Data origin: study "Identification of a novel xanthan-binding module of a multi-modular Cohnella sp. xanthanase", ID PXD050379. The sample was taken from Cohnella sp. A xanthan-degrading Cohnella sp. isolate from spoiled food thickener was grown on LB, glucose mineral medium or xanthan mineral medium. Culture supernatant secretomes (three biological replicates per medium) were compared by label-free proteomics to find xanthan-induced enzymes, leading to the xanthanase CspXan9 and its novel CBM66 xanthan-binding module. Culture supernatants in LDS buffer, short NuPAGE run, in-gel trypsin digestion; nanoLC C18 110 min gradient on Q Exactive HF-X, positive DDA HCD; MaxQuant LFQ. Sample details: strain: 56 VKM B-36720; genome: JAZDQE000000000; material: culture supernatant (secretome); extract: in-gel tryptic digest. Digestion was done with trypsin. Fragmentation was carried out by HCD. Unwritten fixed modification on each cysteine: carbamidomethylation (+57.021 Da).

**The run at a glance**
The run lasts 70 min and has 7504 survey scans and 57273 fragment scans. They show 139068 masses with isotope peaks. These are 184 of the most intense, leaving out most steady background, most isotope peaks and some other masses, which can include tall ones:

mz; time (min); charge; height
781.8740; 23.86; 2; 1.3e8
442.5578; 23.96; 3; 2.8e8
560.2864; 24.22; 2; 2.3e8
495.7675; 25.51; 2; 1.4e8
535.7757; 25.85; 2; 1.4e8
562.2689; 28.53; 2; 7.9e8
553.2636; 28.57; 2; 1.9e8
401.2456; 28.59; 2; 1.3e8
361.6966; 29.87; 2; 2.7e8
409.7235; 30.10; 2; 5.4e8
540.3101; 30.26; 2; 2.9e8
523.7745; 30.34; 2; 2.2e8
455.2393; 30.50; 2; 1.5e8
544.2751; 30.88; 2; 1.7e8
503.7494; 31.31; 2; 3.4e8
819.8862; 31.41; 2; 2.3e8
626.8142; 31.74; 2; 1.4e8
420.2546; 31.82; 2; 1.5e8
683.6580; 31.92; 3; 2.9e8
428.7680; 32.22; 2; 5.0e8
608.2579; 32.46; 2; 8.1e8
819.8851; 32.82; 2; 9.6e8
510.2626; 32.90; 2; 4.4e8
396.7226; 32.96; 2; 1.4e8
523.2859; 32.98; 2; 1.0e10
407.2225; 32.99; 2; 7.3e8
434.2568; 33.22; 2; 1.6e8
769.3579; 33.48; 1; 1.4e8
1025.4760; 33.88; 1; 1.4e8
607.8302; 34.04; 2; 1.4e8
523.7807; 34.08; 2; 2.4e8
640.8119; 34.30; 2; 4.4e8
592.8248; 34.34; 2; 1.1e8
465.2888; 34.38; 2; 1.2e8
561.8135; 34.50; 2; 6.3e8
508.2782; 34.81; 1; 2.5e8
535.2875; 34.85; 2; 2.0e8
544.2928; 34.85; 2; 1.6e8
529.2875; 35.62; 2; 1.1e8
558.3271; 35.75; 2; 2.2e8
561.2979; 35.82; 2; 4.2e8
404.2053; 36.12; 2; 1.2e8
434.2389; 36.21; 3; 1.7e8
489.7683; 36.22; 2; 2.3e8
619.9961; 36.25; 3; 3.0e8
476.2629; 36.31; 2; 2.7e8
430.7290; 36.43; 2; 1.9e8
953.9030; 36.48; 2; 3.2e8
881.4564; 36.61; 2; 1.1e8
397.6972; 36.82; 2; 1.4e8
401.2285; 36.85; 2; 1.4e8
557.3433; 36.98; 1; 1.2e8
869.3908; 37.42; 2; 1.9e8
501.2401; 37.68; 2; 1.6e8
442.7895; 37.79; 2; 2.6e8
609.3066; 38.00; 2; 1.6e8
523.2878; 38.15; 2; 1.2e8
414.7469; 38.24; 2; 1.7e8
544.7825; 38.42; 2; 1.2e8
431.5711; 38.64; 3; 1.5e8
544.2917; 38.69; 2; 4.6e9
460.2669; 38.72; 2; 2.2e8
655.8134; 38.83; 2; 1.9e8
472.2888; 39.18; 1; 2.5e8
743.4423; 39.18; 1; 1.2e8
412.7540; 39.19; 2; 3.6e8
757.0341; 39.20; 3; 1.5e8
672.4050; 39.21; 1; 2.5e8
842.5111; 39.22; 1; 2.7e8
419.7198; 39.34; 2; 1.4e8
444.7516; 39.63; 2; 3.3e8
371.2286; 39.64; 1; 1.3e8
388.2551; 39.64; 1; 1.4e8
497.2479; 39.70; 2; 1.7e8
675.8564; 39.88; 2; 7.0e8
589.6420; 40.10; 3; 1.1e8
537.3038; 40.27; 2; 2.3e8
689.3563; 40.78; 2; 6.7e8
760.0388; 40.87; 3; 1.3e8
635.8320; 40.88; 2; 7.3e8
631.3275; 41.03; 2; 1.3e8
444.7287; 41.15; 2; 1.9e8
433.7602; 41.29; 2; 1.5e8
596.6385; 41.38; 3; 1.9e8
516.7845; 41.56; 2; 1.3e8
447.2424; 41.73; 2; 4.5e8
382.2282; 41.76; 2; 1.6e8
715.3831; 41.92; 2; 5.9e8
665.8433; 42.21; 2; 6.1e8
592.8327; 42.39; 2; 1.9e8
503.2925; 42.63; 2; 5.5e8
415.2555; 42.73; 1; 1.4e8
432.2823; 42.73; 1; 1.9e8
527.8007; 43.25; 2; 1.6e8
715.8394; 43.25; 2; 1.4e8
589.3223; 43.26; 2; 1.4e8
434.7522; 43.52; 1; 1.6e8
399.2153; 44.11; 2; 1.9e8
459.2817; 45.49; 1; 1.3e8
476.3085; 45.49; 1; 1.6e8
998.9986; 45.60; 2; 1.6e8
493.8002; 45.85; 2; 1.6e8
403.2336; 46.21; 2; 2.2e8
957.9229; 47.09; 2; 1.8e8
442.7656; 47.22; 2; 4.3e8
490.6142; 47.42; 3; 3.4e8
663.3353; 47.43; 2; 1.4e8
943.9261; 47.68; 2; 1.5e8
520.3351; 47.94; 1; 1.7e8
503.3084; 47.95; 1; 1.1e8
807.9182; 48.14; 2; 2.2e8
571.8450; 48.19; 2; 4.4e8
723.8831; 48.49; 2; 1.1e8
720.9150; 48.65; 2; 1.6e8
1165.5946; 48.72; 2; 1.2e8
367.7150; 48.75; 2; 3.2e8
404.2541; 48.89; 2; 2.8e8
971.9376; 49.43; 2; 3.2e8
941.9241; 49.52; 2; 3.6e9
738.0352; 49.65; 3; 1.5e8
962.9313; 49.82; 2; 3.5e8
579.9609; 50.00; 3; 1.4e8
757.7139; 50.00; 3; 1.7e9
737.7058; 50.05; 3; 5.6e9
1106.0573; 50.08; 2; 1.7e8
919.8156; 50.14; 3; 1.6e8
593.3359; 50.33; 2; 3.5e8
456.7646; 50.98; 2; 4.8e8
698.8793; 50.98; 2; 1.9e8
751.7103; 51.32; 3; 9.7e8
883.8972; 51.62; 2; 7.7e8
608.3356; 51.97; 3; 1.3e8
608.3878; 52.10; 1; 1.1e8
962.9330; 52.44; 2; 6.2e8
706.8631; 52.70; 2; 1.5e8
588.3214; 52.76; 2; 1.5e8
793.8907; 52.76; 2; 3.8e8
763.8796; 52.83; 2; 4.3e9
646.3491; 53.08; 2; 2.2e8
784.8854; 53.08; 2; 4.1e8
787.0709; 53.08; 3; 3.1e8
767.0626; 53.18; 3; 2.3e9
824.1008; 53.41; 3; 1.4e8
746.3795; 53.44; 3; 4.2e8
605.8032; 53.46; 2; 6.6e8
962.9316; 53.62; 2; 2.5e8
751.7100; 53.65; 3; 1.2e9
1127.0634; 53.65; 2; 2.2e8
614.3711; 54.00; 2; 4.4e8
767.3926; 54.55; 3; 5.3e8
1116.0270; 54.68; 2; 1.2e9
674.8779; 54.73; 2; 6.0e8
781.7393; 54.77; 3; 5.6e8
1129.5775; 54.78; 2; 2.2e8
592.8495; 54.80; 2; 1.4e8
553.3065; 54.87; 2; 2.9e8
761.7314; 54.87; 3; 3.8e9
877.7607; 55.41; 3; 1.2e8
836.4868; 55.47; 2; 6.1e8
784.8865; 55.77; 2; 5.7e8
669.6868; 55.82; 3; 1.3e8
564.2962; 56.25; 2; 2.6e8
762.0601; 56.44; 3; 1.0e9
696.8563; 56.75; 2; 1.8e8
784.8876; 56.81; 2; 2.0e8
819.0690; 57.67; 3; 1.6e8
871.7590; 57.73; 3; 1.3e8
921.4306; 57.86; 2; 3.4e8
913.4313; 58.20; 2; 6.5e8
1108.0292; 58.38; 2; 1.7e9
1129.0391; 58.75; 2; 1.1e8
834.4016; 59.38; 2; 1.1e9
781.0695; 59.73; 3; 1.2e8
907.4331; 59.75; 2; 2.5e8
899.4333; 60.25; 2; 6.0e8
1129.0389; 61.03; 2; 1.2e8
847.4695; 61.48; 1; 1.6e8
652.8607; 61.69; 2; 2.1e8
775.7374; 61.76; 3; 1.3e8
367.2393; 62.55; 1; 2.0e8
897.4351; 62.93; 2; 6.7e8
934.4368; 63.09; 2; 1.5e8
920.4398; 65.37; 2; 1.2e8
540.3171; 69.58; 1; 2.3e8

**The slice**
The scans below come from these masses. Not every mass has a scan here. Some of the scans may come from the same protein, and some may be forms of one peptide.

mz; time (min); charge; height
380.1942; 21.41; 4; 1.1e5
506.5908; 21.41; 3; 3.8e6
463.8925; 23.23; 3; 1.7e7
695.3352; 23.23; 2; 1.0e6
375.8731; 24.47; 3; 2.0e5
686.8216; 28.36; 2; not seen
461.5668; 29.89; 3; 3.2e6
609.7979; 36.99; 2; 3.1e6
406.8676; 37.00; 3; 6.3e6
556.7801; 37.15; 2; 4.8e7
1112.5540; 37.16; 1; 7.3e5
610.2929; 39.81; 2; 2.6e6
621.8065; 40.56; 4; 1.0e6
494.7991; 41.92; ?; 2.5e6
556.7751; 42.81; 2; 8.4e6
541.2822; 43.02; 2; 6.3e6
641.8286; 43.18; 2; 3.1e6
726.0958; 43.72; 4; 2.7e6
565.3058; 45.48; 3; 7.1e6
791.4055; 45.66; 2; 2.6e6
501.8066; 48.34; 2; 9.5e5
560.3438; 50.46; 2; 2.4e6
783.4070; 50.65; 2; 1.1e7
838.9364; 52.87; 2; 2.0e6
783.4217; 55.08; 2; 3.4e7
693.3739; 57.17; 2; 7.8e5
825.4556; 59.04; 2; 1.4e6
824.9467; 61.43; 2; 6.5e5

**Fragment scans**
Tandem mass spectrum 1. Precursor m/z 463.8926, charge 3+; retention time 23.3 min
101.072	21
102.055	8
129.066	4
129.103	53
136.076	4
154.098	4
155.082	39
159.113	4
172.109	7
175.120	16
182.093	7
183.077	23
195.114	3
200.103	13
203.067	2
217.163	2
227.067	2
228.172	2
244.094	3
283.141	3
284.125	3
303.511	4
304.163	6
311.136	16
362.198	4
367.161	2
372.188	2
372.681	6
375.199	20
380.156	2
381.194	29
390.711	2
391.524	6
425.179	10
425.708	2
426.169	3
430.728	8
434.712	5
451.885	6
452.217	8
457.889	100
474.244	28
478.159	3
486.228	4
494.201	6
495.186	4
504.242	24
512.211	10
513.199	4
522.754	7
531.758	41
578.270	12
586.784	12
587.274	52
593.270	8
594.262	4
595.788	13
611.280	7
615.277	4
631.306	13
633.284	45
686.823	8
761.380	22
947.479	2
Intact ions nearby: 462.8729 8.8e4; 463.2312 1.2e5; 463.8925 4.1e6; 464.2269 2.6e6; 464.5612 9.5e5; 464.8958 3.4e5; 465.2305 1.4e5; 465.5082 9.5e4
Interpreted peaks: [(101.072, "a1"), (102.055, "imm. E"), (172.109, "a2"), (175.120, "y1"), (182.093, "b2-H2O"), (183.077, "b2-NH3"), (200.103, "b2"), (203.067, "internal DS"), (228.172, "internal VK"), (244.094, "internal QD"), (304.163, "y2"), (311.136, "b3-NH3"), (372.188, "y6-H2O(2+)"), (372.681, "y6-NH3(2+)"), (375.199, "y3"), (381.194, "y6(2+)"), (425.179, "b4-H2O"), (430.728, "y7(2+)"), (434.712, "b8-H2O(2+)"), (457.889, "parent-H2O(3+)"), (474.244, "y8(2+)"), (486.228, "y4-H2O"), (504.242, "y4"), (512.211, "b5-H2O"), (513.199, "b5-NH3"), (522.754, "y9-H2O(2+)"), (531.758, "y9(2+)"), (586.784, "y10-H2O(2+)"), (587.274, "y10-NH3(2+)"), (595.788, "y10(2+)"), (611.280, "b6-H2O"), (615.277, "y5-H2O"), (631.306, "y11(2+)"), (633.284, "y5"), (761.380, "y6"), (947.479, "y8")]
Proposed sequence: QAQDSVKEEAER (confident)

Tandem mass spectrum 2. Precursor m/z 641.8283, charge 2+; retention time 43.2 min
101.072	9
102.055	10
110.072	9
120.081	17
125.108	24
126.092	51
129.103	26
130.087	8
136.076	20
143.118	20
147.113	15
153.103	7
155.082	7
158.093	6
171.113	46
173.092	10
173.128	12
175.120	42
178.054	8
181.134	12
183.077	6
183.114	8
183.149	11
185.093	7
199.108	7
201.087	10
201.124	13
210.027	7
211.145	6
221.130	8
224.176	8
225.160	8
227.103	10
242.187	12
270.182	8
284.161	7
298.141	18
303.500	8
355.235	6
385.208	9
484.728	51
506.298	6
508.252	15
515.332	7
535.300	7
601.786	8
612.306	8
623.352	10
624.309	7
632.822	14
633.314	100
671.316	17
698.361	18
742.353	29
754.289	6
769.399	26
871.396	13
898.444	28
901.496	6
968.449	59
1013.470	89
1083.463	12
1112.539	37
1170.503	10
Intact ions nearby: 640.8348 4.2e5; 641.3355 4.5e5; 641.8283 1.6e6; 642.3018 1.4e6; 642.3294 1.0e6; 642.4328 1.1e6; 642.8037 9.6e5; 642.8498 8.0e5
Interpreted peaks: [(102.055, "imm. E"), (120.081, "imm. F"), (136.076, "imm. Y"), (143.118, "a1"), (158.093, "y1-NH3"), (171.113, "b1"), (173.092, "internal EA-CO"), (175.120, "y1"), (183.077, "internal EA-H2O"), (201.087, "internal EA"), (242.187, "a2"), (270.182, "b2"), (385.208, "b3"), (535.300, "y4"), (632.822, "parent-H2O(2+)"), (633.314, "parent-NH3(2+)"), (698.361, "y5"), (769.399, "y6"), (898.444, "y7"), (1013.470, "y8"), (1112.539, "y9")]
Proposed sequence: [Acetyl]-KVDEAYNFVR (probable)

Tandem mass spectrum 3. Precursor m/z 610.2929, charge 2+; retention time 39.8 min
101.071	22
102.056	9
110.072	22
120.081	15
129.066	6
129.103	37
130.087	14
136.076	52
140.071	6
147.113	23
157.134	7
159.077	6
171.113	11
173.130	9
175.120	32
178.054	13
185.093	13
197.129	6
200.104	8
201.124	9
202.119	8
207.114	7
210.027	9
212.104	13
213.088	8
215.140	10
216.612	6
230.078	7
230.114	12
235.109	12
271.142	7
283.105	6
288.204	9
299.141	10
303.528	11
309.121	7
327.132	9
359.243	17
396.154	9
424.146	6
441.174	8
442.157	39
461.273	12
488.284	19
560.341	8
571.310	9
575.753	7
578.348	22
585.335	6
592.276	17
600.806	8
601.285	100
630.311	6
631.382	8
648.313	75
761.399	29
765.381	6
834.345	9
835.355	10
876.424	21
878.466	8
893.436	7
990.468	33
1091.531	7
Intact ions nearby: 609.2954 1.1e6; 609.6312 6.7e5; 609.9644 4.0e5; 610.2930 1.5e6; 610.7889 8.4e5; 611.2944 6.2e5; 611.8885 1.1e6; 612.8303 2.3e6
Interpreted peaks: [(101.071, "a1"), (102.056, "imm. E"), (175.120, "y1"), (202.119, "a2"), (212.104, "b2-H2O"), (213.088, "b2-NH3"), (230.078, "internal ND"), (230.114, "b2"), (288.204, "y2"), (327.132, "b3-NH3"), (359.243, "y3"), (441.174, "b4-H2O"), (442.157, "b4-NH3"), (488.284, "y4"), (601.285, "parent-H2O(2+)"), (630.311, "y5-H2O"), (648.313, "y5"), (761.399, "y6"), (876.424, "y7"), (990.468, "y8"), (1091.531, "y9")]
Proposed sequence: QTNDICEALR (confident)

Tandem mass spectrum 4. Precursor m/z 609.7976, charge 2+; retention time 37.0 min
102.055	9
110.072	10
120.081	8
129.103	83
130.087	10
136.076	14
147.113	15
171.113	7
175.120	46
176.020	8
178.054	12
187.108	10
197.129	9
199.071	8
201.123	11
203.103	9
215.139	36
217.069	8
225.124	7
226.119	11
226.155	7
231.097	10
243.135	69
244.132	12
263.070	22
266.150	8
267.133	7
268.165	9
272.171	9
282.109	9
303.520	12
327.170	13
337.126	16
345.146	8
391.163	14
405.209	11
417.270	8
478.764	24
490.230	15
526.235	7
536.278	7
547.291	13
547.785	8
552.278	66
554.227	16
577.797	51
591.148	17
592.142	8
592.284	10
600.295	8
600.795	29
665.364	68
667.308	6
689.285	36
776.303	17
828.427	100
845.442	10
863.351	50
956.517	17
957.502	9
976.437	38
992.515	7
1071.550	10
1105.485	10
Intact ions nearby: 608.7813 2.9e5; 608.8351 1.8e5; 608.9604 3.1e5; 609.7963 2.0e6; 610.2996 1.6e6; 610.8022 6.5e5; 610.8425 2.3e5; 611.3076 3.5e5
Interpreted peaks: [(102.055, "imm. E"), (120.081, "imm. F"), (136.076, "imm. Y"), (175.120, "y1"), (199.071, "b2-CH4SO"), (263.070, "b2"), (391.163, "b3"), (405.209, "y3"), (478.764, "y7(2+)"), (490.230, "b4-CH4SO"), (526.235, "a4"), (536.278, "y8(2+)"), (552.278, "y4"), (554.227, "b4"), (577.797, "parent-CH4SO(2+)"), (600.795, "parent-H2O(2+)"), (665.364, "y5"), (667.308, "b5"), (828.427, "y6"), (956.517, "y7"), (1071.550, "y8")]
Proposed sequence: M[Oxidation]DKYIFTER (confident)

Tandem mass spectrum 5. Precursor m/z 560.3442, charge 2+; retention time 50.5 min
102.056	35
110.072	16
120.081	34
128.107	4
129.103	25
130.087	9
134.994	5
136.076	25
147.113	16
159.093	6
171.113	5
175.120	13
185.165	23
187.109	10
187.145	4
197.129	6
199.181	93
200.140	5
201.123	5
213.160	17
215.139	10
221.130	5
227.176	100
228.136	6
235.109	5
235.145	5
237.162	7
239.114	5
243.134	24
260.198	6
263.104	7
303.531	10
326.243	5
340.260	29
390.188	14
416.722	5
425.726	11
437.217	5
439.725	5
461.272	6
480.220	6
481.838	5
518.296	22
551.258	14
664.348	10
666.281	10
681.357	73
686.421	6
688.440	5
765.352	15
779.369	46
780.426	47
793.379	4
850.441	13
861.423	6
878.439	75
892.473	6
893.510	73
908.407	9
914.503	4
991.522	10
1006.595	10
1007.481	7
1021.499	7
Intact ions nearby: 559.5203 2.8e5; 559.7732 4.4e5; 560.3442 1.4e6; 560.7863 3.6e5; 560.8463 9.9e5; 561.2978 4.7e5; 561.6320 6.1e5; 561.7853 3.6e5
Interpreted peaks: [(129.103, "y1-H2O"), (130.087, "y1-NH3"), (136.076, "imm. Y"), (147.113, "y1"), (185.165, "internal LV-CO"), (199.181, "a2"), (201.123, "internal SI"), (213.160, "internal LV"), (227.176, "b2"), (260.198, "y2"), (326.243, "internal LLV"), (340.260, "b3"), (461.272, "y5"), (518.296, "y6"), (681.357, "y7"), (780.426, "y8"), (893.510, "y9"), (1006.595, "y10")]
Proposed sequence: ILLVYGGGSIK (confident)

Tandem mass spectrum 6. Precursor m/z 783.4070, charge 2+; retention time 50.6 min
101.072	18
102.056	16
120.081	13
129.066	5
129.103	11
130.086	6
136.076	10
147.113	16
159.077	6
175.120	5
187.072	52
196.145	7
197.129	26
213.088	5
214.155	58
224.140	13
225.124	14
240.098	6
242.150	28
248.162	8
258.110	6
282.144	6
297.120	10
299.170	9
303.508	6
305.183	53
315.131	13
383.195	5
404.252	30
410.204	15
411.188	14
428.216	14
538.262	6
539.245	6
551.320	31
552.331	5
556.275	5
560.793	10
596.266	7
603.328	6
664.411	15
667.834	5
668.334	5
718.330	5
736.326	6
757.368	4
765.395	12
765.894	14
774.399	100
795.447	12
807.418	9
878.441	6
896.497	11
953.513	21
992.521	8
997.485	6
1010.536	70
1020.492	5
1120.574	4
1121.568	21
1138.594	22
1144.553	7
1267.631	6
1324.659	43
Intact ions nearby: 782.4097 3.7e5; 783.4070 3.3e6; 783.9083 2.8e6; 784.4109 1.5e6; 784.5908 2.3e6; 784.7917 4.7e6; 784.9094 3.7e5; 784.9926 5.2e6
Interpreted peaks: [(101.072, "a1"), (102.056, "imm. E"), (120.081, "imm. F"), (129.103, "y1-H2O"), (130.086, "y1-NH3"), (147.113, "y1"), (159.077, "internal GT"), (187.072, "internal GE"), (214.155, "a2"), (224.140, "b2-H2O"), (225.124, "b2-NH3"), (240.098, "internal EQ-H2O"), (242.150, "b2"), (248.162, "y2"), (258.110, "internal EQ"), (282.144, "b3-NH3"), (297.120, "internal GEQ-H2O"), (299.170, "b3"), (305.183, "y3"), (315.131, "internal GEQ"), (404.252, "y4"), (410.204, "b4-H2O"), (411.188, "b4-NH3"), (428.216, "b4"), (538.262, "b5-H2O"), (539.245, "b5-NH3"), (551.320, "y5"), (556.275, "b5"), (560.793, "y11-H2O(2+)"), (596.266, "b6-NH3"), (664.411, "y6"), (774.399, "parent-H2O(2+)"), (795.447, "y7"), (896.497, "y8"), (953.513, "y9"), (992.521, "y10-H2O"), (997.485, "b10-H2O"), (1010.536, "y10"), (1120.574, "y11-H2O"), (1121.568, "y11-NH3"), (1138.594, "y11"), (1144.553, "b11-H2O"), (1267.631, "y12"), (1324.659, "y13")]
Proposed sequence: QLGEQGGTMLFVGTK (confident)

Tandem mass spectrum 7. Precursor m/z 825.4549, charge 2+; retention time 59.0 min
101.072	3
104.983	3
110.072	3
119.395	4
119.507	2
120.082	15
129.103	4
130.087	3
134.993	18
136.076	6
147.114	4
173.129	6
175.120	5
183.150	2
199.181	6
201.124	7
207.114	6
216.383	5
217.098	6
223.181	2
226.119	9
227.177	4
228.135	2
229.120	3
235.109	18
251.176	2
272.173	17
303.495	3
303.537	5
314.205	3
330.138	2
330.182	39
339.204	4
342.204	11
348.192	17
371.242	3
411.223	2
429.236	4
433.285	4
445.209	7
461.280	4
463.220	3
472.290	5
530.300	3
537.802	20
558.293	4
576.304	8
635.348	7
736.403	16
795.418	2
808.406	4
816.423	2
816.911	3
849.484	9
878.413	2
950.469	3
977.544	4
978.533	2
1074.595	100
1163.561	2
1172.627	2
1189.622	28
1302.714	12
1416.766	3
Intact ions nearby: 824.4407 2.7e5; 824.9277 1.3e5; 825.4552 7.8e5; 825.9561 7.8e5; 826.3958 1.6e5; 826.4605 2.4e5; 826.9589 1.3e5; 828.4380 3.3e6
Interpreted peaks: none made
Proposed sequence: unassigned

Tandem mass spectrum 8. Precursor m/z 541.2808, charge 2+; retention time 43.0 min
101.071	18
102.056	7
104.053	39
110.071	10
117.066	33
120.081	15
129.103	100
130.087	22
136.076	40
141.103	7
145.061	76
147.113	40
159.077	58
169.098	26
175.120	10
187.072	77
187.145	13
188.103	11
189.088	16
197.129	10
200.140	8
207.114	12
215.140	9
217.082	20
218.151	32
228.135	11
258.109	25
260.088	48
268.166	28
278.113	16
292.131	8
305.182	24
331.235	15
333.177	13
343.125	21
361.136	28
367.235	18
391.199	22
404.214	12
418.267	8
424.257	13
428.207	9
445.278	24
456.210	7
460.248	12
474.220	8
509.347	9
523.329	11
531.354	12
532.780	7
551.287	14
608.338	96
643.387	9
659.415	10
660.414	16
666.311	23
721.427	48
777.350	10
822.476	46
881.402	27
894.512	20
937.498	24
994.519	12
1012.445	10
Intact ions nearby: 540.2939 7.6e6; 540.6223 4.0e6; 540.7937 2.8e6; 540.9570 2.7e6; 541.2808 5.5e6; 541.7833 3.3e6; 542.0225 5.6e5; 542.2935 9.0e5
Interpreted peaks: [(117.066, "a2"), (129.103, "y1-H2O"), (130.087, "y1-NH3"), (136.076, "imm. Y"), (145.061, "b2"), (147.113, "y1"), (187.145, "internal TL-CO"), (189.088, "internal DT-CO"), (197.129, "internal TL-H2O"), (200.140, "y2-H2O"), (215.140, "internal TL"), (217.082, "internal DT"), (218.151, "y2"), (228.135, "internal NL"), (260.088, "b3"), (278.113, "internal YN"), (331.235, "y3"), (343.125, "b4-H2O"), (361.136, "b4"), (391.199, "internal LYN"), (445.278, "y4"), (456.210, "b5-H2O"), (460.248, "y8-H2O(2+)"), (474.220, "b5"), (608.338, "y5"), (721.427, "y6"), (822.476, "y7"), (937.498, "y8"), (994.519, "y9")]
Proposed sequence: SGDTLYNLAK (confident)

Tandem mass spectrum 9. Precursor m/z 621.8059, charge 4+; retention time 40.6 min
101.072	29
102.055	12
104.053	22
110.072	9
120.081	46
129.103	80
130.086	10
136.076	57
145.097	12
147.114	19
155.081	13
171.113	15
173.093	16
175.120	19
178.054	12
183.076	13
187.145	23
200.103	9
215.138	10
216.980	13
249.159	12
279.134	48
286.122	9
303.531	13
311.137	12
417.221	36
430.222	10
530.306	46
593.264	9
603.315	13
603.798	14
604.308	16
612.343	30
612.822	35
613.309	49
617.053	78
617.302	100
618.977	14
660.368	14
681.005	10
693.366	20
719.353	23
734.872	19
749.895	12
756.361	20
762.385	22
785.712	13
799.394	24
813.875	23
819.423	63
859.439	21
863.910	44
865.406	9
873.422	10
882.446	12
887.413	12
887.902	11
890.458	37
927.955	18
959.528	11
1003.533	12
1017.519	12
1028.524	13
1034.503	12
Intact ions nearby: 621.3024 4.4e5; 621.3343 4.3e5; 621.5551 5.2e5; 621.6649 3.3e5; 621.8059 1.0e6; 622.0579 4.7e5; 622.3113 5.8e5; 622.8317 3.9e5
Interpreted peaks: [(101.072, "a1"), (102.055, "imm. E"), (120.081, "imm. F"), (136.076, "imm. Y"), (175.120, "y1"), (183.076, "b2-NH3"), (200.103, "b2"), (311.137, "b3-NH3"), (417.221, "y3"), (530.306, "y4"), (617.053, "parent-H2O(4+)"), (617.302, "parent-NH3(4+)"), (618.977, "y15(3+)"), (681.005, "y17(3+)"), (693.366, "y5"), (719.353, "y18(3+)"), (734.872, "y12(2+)"), (785.712, "y20(3+)"), (799.394, "y13(2+)"), (813.875, "b15-NH3(2+)"), (863.910, "y14(2+)"), (887.413, "b16-NH3(2+)"), (927.955, "y15(2+)")]
Proposed sequence: QAQDSVKEEAERSGQFYINQR as its M+1 isotope (probable)

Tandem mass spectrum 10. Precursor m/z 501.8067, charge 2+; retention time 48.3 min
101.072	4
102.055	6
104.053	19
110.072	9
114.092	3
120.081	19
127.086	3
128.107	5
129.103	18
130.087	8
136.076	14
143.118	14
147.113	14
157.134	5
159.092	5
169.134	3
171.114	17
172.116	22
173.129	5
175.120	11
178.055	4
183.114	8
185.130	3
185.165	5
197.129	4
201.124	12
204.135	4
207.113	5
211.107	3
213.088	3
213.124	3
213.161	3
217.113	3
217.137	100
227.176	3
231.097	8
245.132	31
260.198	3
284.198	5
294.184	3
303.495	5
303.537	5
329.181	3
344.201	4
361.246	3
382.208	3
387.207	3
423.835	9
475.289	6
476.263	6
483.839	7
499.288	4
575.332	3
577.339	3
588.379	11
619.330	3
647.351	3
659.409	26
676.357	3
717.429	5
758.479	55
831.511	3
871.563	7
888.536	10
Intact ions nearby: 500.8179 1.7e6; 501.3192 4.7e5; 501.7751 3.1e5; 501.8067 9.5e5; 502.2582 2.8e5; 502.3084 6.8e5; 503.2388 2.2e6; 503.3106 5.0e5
Interpreted peaks: [(104.053, "imm. M"), (129.103, "y1-H2O"), (130.087, "y1-NH3"), (143.118, "internal VA-CO"), (147.113, "y1"), (157.134, "internal AI-CO"), (171.114, "internal VA"), (185.130, "internal AI"), (185.165, "internal IV-CO"), (213.161, "internal IV"), (217.137, "a2"), (245.132, "b2"), (260.198, "y2"), (284.198, "internal IVA"), (329.181, "internal INT"), (344.201, "b3"), (361.246, "y3"), (475.289, "y4"), (588.379, "y5"), (659.409, "y6"), (758.479, "y7"), (871.563, "y8")]
Proposed sequence: MIVAINTIK (confident)

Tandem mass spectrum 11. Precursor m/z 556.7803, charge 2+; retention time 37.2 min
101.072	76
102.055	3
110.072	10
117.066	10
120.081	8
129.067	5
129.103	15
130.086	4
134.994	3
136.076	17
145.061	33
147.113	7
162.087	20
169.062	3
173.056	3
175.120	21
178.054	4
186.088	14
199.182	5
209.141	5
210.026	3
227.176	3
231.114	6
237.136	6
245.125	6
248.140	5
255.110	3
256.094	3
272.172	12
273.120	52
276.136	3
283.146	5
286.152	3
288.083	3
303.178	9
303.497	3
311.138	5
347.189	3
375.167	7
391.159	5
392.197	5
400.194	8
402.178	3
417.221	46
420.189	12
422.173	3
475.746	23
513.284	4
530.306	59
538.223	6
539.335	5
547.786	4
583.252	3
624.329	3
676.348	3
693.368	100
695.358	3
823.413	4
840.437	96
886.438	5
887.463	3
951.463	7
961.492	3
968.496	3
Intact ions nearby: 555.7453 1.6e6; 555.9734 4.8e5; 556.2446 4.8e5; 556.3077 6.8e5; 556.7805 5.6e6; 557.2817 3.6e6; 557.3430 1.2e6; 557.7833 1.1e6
Interpreted peaks: [(101.072, "imm. Q"), (117.066, "a2"), (120.081, "imm. F"), (136.076, "imm. Y"), (145.061, "b2"), (175.120, "y1"), (186.088, "internal GQ"), (245.125, "a3"), (248.140, "internal QF-CO"), (255.110, "b3-H2O"), (256.094, "b3-NH3"), (273.120, "b3"), (276.136, "internal QF"), (283.146, "internal FY-CO"), (286.152, "y2-NH3"), (303.178, "y2"), (311.138, "internal FY"), (347.189, "y5(2+)"), (400.194, "y3-NH3"), (402.178, "b4-H2O"), (417.221, "y3"), (420.189, "b4"), (513.284, "y4-NH3"), (530.306, "y4"), (583.252, "b5"), (676.348, "y5-NH3"), (693.368, "y5"), (823.413, "y6-NH3"), (840.437, "y6"), (951.463, "y7-NH3"), (968.496, "y7")]
Proposed sequence: SGQFYINQR (confident)

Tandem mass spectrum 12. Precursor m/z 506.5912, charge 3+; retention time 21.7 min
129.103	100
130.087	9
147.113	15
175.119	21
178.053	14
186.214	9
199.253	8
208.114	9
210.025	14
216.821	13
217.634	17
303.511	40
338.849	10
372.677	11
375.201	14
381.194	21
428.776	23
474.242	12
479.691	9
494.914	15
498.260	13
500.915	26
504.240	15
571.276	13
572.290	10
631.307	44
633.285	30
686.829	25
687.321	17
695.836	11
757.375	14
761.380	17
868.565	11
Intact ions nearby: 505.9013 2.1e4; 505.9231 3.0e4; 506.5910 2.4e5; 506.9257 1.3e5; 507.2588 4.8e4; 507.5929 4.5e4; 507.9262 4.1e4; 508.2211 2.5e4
Relative to scan 1, the neutral mass is about 128.10 Da heavier. Shared peaks include that scan's y1, y3, y4, y5, y6, y6(2+), y8(2+) and y11(2+).
Interpreted peaks: [(175.119, "y1"), (372.677, "y6-NH3(2+)"), (375.201, "y3"), (381.194, "y6(2+)"), (474.242, "y8(2+)"), (500.915, "parent-NH3(3+)"), (504.240, "y4"), (571.276, "b5"), (572.290, "b10(2+)"), (631.307, "y11(2+)"), (633.285, "y5"), (686.829, "y12-NH3(2+)"), (757.375, "b7"), (761.380, "y6")]
Proposed sequence: KQAQDSVKEEAER (confident)

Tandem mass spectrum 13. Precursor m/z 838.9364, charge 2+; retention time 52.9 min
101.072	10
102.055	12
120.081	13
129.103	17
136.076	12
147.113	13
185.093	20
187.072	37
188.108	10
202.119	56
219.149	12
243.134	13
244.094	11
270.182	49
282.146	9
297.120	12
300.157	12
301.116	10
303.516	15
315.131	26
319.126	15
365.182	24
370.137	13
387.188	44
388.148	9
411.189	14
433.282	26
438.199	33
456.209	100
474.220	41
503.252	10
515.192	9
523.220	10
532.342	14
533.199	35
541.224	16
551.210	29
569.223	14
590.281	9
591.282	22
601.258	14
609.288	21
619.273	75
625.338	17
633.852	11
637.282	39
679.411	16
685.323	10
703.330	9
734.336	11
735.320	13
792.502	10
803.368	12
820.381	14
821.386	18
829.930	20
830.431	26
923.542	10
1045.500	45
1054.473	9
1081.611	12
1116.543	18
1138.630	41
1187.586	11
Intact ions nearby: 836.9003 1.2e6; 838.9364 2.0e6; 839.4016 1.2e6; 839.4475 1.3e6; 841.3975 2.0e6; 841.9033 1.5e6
Interpreted peaks: [(101.072, "imm. Q"), (102.055, "imm. E"), (120.081, "imm. F"), (129.103, "y1-H2O"), (147.113, "y1"), (282.146, "b3"), (411.189, "b4"), (433.282, "y4"), (532.342, "y5"), (625.338, "y12-NH3(2+)"), (633.852, "y12(2+)"), (679.411, "y6"), (792.502, "y7"), (829.930, "parent-H2O(2+)"), (830.431, "parent-NH3(2+)"), (923.542, "y8"), (1081.611, "y10"), (1138.630, "y11")]
Proposed sequence: [Gln->pyro-Glu]-QLGEQGGTMLFVGTKK (confident)

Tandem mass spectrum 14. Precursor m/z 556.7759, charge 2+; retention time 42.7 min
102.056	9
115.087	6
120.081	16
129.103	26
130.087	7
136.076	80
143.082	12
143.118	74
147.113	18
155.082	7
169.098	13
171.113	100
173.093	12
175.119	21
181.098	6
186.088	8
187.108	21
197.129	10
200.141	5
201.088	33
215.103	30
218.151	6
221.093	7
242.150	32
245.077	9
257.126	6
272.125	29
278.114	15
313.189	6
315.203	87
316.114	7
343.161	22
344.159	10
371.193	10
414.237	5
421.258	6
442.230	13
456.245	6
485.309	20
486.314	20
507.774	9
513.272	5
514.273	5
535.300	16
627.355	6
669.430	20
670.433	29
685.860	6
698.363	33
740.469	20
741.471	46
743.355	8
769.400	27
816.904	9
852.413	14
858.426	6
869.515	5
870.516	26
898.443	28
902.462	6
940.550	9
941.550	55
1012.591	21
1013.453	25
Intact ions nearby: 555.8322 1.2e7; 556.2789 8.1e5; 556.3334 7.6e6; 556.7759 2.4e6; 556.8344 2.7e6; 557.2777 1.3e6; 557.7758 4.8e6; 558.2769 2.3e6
Relative to scan 2, this peptide measures about 170.10 Da lighter. Shared peaks include scan 2's y1, y4, y5, y6 and y7. Shifted by that mass: scan 2's b3 to 215.103 (b2 here).
Interpreted peaks: [(102.056, "imm. E"), (120.081, "imm. F"), (136.076, "imm. Y"), (175.119, "y1"), (187.108, "a2"), (215.103, "b2"), (316.114, "internal DEA"), (421.258, "y3"), (535.300, "y4"), (698.363, "y5"), (769.400, "y6"), (898.443, "y7")]
Proposed sequence: VDEAYNFVR (confident)

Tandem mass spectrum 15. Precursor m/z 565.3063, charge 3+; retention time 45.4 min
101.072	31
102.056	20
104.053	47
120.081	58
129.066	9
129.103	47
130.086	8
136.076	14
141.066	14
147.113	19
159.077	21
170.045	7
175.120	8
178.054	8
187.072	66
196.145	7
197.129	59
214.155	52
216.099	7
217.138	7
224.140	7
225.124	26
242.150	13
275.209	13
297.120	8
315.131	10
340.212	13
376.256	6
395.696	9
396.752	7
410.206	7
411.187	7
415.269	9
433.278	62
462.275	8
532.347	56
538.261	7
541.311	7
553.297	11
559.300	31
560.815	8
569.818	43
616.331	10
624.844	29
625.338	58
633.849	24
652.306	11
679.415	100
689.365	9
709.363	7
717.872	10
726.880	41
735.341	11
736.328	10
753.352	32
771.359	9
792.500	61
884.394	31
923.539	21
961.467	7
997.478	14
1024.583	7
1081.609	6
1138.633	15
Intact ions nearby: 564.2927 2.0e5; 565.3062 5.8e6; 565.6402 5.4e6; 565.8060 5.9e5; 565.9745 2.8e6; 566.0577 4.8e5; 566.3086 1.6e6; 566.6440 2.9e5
Compared with scan 13, this peptide measures about 17.04 Da heavier. Shared peaks include that scan's y4, y5, y6, y7, y8, y10, y11 and y12(2+).
Interpreted peaks: [(101.072, "a1"), (102.056, "imm. E"), (104.053, "imm. M"), (120.081, "imm. F"), (129.103, "y1-H2O"), (130.086, "y1-NH3"), (141.066, "internal GT-H2O"), (147.113, "y1"), (159.077, "internal GT"), (187.072, "internal GE"), (214.155, "a2"), (216.099, "internal GGT"), (224.140, "b2-H2O"), (225.124, "b2-NH3"), (242.150, "b2"), (275.209, "y2"), (297.120, "internal GEQ-H2O"), (315.131, "internal GEQ"), (340.212, "y6(2+)"), (376.256, "y3"), (396.752, "y7(2+)"), (410.206, "b4-H2O"), (411.187, "b4-NH3"), (415.269, "y4-H2O"), (433.278, "y4"), (462.275, "y8(2+)"), (532.347, "y5"), (538.261, "b5-H2O"), (541.311, "y10(2+)"), (559.300, "parent-H2O(3+)"), (560.815, "y11-H2O(2+)"), (569.818, "y11(2+)"), (624.844, "y12-H2O(2+)"), (625.338, "y12-NH3(2+)"), (633.849, "y12(2+)"), (652.306, "b7-H2O"), (679.415, "y6"), (689.365, "y13-H2O(2+)"), (717.872, "y14-H2O(2+)"), (726.880, "y14(2+)"), (753.352, "b8-H2O"), (771.359, "b8"), (792.500, "y7"), (884.394, "b9-H2O"), (923.539, "y8"), (997.478, "b10-H2O"), (1024.583, "y9"), (1081.609, "y10"), (1138.633, "y11")]
Proposed sequence: QLGEQGGTMLFVGTKK (confident)

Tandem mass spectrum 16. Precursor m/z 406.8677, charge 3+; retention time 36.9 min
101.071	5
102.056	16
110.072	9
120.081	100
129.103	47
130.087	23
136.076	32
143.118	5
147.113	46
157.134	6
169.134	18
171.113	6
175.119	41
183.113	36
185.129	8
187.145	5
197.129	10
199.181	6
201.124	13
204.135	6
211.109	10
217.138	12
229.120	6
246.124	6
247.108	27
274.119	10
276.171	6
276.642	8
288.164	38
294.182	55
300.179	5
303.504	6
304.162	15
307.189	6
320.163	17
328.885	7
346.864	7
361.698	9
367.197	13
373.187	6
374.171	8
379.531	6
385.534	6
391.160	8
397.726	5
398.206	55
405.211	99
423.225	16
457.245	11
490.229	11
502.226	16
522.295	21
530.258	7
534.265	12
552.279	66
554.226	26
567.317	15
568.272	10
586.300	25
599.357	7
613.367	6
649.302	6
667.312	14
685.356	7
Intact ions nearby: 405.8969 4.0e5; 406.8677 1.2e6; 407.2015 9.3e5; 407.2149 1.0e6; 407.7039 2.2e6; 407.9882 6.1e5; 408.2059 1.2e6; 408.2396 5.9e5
The same neutral mass as scan 4, at another charge and at about the same time. Shared peaks include that scan's b3, b4, b5, y1, y3 and y4.
Interpreted peaks: [(102.056, "imm. E"), (120.081, "imm. F"), (136.076, "imm. Y"), (175.119, "y1"), (276.642, "y4(2+)"), (304.162, "y2"), (385.534, "parent-CH4SO(3+)"), (391.160, "b3"), (405.211, "y3"), (490.229, "b4-CH4SO"), (534.265, "y4-H2O"), (552.279, "y4"), (554.226, "b4"), (649.302, "b5-H2O"), (667.312, "b5")]
Proposed sequence: M[Oxidation]DKYIFTER (confident)

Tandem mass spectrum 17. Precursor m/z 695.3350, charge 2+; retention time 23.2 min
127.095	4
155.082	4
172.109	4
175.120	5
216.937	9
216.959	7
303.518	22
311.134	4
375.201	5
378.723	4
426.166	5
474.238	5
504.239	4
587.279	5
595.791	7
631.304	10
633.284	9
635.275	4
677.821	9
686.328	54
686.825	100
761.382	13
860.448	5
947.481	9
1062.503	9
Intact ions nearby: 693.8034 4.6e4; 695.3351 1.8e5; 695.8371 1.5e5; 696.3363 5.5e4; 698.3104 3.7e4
Same neutral mass as scan 1, in a different charge state and at about the same time. The peaks in common include that scan's y3, y4, y5, y6, y8, y8(2+), y10(2+) and y11(2+).
Interpreted peaks: [(172.109, "a2"), (175.120, "y1"), (311.134, "b3-NH3"), (375.201, "y3"), (426.166, "b4-NH3"), (474.238, "y8(2+)"), (504.239, "y4"), (587.279, "y10-NH3(2+)"), (595.791, "y10(2+)"), (631.304, "y11(2+)"), (633.284, "y5"), (686.328, "parent-H2O(2+)"), (686.825, "parent-NH3(2+)"), (761.382, "y6"), (860.448, "y7"), (947.481, "y8"), (1062.503, "y9")]
Proposed sequence: QAQDSVKEEAER (confident)

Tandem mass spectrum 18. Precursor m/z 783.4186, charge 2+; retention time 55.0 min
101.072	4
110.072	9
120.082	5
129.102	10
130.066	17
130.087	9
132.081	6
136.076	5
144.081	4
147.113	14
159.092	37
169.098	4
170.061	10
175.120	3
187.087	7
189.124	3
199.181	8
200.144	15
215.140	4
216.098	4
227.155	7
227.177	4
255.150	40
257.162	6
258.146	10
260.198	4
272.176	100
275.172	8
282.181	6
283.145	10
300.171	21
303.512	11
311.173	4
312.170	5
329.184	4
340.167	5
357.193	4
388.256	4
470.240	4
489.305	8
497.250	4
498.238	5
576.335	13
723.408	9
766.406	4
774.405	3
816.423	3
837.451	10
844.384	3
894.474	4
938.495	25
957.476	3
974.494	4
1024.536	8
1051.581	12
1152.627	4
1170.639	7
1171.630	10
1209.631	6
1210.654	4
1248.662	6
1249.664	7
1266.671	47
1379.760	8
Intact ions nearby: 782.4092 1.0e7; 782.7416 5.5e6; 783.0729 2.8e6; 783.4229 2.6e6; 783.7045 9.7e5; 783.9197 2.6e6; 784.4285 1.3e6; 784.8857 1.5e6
Interpreted peaks: [(101.072, "imm. Q"), (120.082, "imm. F"), (129.102, "y1-H2O"), (130.087, "y1-NH3"), (147.113, "y1"), (159.092, "imm. W"), (215.140, "internal TL"), (216.098, "internal TN"), (257.162, "y2-H2O"), (258.146, "y2-NH3"), (272.176, "a2"), (275.172, "y2"), (300.171, "b2"), (311.173, "internal LTN-H2O"), (329.184, "internal LTN"), (357.193, "b3"), (388.256, "y3"), (489.305, "y4"), (497.250, "b5-H2O"), (576.335, "y5"), (723.408, "y6"), (837.451, "y7"), (938.495, "y8"), (1051.581, "y9"), (1152.627, "y10"), (1248.662, "y12-H2O"), (1249.664, "y12-H2O isotope"), (1266.671, "y12"), (1379.760, "y13")]
Proposed sequence: WLGGTLTNFSTIQK (probable)

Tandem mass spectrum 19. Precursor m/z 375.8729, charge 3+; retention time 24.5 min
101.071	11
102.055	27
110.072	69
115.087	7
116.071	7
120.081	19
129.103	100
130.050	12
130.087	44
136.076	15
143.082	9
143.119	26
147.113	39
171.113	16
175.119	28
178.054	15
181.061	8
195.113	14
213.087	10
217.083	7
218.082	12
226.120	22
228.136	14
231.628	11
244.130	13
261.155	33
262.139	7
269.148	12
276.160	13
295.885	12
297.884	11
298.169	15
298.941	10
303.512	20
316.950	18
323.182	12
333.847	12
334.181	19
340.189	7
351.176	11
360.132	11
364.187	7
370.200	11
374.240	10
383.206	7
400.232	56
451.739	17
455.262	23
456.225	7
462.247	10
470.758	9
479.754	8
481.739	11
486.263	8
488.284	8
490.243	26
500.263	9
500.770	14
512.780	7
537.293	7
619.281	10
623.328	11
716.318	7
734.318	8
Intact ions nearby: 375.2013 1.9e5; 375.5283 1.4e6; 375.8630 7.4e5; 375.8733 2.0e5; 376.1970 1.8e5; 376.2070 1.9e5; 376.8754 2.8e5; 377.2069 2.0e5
Interpreted peaks: [(101.071, "imm. Q"), (110.072, "imm. H"), (129.103, "y1-H2O"), (130.087, "y1-NH3"), (147.113, "y1"), (217.083, "b2"), (244.130, "y2-H2O"), (262.139, "y2"), (370.200, "parent-NH3(3+)"), (455.262, "y7(2+)"), (481.739, "b8-NH3(2+)"), (486.263, "b4"), (490.243, "b8(2+)"), (512.780, "y8(2+)"), (623.328, "b5")]
Proposed sequence: TDRLHQLDK (probable)

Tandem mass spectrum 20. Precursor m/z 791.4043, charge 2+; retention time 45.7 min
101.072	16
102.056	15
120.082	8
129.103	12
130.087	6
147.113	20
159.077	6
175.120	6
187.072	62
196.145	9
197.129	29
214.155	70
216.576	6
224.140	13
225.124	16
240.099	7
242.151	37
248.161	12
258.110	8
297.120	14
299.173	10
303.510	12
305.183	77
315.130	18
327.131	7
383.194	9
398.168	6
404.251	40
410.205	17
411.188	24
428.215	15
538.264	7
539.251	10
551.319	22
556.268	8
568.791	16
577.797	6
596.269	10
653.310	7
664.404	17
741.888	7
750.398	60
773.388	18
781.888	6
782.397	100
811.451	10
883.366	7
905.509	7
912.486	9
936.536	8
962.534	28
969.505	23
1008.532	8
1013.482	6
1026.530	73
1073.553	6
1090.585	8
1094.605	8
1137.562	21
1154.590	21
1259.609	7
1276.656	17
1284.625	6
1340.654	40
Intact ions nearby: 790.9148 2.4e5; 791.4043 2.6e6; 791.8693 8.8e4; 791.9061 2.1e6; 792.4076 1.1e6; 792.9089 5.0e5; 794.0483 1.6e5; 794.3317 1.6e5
Relative to scan 6, the neutral mass is about 15.99 Da heavier. Recurring here: that scan's b4, b5, y1, y2, y3, y4, y5 and y6. Shifted by that mass: that scan's y8 to 912.486, y9 to 969.505, y10 to 1026.530, y11 to 1154.590, y13 to 1340.654.
Interpreted peaks: [(101.072, "a1"), (102.056, "imm. E"), (120.082, "imm. F"), (129.103, "y1-H2O"), (130.087, "y1-NH3"), (147.113, "y1"), (159.077, "internal GT"), (187.072, "internal GE"), (214.155, "a2"), (224.140, "b2-H2O"), (225.124, "b2-NH3"), (240.099, "internal EQ-H2O"), (242.151, "b2"), (248.161, "y2"), (258.110, "internal EQ"), (297.120, "internal GEQ-H2O"), (299.173, "b3"), (305.183, "y3"), (315.130, "internal GEQ"), (404.251, "y4"), (410.205, "b4-H2O"), (411.188, "b4-NH3"), (428.215, "b4"), (538.264, "b5-H2O"), (539.251, "b5-NH3"), (551.319, "y5"), (556.268, "b5"), (568.791, "y11-H2O(2+)"), (577.797, "y11(2+)"), (596.269, "b6-NH3"), (664.404, "y6"), (782.397, "parent-H2O(2+)"), (905.509, "y9-CH4SO"), (912.486, "y8"), (962.534, "y10-CH4SO"), (969.505, "y9"), (1013.482, "b10-H2O"), (1026.530, "y10"), (1090.585, "y11-CH4SO"), (1137.562, "y11-NH3"), (1154.590, "y11"), (1259.609, "b12-H2O"), (1276.656, "y13-CH4SO"), (1340.654, "y13")]
Proposed sequence: QLGEQGGTM[Oxidation]LFVGTK (confident)

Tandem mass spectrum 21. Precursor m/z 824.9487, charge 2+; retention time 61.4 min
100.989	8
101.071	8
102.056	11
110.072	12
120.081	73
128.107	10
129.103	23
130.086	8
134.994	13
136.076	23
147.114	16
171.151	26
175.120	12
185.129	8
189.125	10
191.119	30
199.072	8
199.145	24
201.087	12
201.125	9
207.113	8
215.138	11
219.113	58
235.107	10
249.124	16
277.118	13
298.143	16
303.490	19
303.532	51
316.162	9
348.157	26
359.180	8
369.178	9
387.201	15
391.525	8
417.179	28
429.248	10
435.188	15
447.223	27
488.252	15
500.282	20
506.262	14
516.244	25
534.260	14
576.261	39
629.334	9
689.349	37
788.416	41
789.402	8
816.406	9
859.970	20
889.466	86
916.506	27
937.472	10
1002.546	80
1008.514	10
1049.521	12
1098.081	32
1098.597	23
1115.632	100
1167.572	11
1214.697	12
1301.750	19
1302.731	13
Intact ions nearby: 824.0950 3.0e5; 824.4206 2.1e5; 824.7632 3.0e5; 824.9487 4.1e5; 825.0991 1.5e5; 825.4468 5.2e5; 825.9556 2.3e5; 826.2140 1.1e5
Interpreted peaks: [(102.056, "imm. E"), (120.081, "imm. F"), (129.103, "y1-H2O"), (130.086, "y1-NH3"), (147.114, "y1"), (191.119, "a2"), (201.087, "internal AE"), (201.125, "internal TV"), (215.138, "internal LT"), (219.113, "b2"), (348.157, "b3"), (417.179, "b4-H2O"), (435.188, "b4"), (447.223, "y4"), (506.262, "a5"), (516.244, "b5-H2O"), (534.260, "b5"), (576.261, "y5"), (629.334, "b6-H2O"), (689.349, "y6"), (788.416, "y7"), (889.466, "y8"), (1002.546, "y9"), (1098.597, "y10-NH3"), (1115.632, "y10"), (1214.697, "y11"), (1301.750, "y12")]
Proposed sequence: FAESVLLTVIENGEK (confident)

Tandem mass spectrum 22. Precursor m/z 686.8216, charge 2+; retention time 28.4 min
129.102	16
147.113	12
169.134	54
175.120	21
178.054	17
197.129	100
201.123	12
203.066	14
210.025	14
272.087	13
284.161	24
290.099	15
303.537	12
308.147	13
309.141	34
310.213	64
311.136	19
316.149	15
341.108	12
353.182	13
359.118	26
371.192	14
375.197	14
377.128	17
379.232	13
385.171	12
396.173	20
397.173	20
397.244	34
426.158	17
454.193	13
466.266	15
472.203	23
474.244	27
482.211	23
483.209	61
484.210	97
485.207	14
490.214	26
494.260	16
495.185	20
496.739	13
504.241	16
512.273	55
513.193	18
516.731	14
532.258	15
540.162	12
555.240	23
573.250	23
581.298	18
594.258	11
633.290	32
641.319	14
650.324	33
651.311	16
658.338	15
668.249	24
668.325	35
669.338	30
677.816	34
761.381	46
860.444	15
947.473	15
Compared with scan 17, the neutral mass is about 17.03 Da lighter. The peaks in common include scan 17's y1, y3, y4, y5, y6, y7, y8 and y8(2+).
Interpreted peaks: [(175.120, "y1"), (311.136, "b3"), (375.197, "y3"), (426.158, "b4"), (474.244, "y8(2+)"), (495.185, "b5-H2O"), (504.241, "y4"), (513.193, "b5"), (594.258, "b6-H2O"), (633.290, "y5"), (677.816, "parent-H2O(2+)"), (761.381, "y6"), (860.444, "y7"), (947.473, "y8")]
Proposed sequence: [Gln->pyro-Glu]-QAQDSVKEEAER (confident)

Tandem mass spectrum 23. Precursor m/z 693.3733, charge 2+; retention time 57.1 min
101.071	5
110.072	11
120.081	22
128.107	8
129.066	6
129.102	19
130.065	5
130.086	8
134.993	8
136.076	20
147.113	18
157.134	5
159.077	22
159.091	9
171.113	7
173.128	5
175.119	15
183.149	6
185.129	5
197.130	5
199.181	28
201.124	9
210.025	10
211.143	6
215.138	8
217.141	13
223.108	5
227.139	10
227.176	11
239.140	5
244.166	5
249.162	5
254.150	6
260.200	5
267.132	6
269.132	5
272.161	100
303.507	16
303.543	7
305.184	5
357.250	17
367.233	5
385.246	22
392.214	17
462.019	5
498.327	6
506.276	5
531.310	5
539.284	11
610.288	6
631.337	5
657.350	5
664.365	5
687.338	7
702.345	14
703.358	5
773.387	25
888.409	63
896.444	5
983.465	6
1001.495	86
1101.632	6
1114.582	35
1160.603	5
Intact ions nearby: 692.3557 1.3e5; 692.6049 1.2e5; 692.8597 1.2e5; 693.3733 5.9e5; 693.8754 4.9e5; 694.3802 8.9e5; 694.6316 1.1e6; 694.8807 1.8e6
Interpreted peaks: [(120.081, "imm. F"), (129.102, "y1-H2O"), (130.086, "y1-NH3"), (136.076, "imm. Y"), (147.113, "y1"), (159.077, "b2"), (171.113, "internal GL"), (199.181, "internal LL-CO"), (227.176, "internal LL"), (244.166, "a3"), (254.150, "b3-H2O"), (272.161, "b3"), (305.184, "y3"), (357.250, "a4"), (367.233, "b4-H2O"), (385.246, "b4"), (392.214, "y4"), (498.327, "b5"), (539.284, "y5"), (702.345, "y6"), (773.387, "y7"), (888.409, "y8"), (1001.495, "y9"), (1114.582, "y10")]
Proposed sequence: TGLLIDAYFSGTK (confident)

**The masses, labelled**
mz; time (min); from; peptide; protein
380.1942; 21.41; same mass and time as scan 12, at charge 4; KQAQDSVKEEAER; rpsB
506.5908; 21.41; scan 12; KQAQDSVKEEAER; rpsB
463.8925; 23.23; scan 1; QAQDSVKEEAER; rpsB
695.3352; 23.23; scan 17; QAQDSVKEEAER; rpsB
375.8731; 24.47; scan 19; TDRLHQLDK; rpsB
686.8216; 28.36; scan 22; [Gln->pyro-Glu]-QAQDSVKEEAER; rpsB
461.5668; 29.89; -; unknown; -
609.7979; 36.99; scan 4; M[Oxidation]DKYIFTER; rpsB
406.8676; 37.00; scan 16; M[Oxidation]DKYIFTER; rpsB
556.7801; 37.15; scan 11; SGQFYINQR; rpsB
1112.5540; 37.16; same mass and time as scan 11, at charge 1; SGQFYINQR; rpsB
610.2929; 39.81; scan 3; QTNDICEALR; a variant or close relative of glpK
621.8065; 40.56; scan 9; QAQDSVKEEAERSGQFYINQR as its M+1 isotope; rpsB
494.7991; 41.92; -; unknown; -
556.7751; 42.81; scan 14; VDEAYNFVR; rpsB
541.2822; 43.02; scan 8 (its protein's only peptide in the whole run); SGDTLYNLAK; LysM peptidoglycan-binding domain-containing protein (A0ABT6TDI8) (rests on one peptide)
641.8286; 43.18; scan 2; [Acetyl]-KVDEAYNFVR; rpsB
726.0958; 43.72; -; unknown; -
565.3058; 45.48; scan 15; QLGEQGGTMLFVGTKK; rpsB
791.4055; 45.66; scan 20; QLGEQGGTM[Oxidation]LFVGTK; rpsB
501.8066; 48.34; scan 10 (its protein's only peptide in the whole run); MIVAINTIK; Antibiotic biosynthesis monooxygenase (A0ABT6TLM0) (rests on one peptide)
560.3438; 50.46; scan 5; ILLVYGGGSIK; Iron-containing alcohol dehydrogenase (A0ABT6TAZ6)
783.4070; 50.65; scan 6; QLGEQGGTMLFVGTK; rpsB
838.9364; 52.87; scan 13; [Gln->pyro-Glu]-QLGEQGGTMLFVGTKK; rpsB
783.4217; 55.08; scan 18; WLGGTLTNFSTIQK; rpsB
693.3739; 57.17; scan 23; TGLLIDAYFSGTK; glpK
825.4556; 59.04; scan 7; unknown; -
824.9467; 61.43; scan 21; FAESVLLTVIENGEK; Iron-containing alcohol dehydrogenase (A0ABT6TAZ6)

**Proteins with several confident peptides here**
- Scans 1, 2, 4, 6, 9, 11, 12, 13, 14, 15, 16, 17, 18, 19, 20 and 22: 11 peptides of Small ribosomal subunit protein uS2 (rpsB, A0ABT6THJ5, Cohnella hashimotonis). These scans cover residues 27-35, 49-109 and 111-119 of its 232 residues.
- Scans 3 and 23: 2 peptides of Glycerol kinase (glpK, A0A3D9I4Z3, Cohnella phaseoli) or of its close relatives.
- Scans 5 and 21: 2 peptides of Iron-containing alcohol dehydrogenase (KB449_03530, A0ABT6TAZ6, Cohnella hashimotonis). These scans cover residues 33-43 and 216-230 of its 387 residues.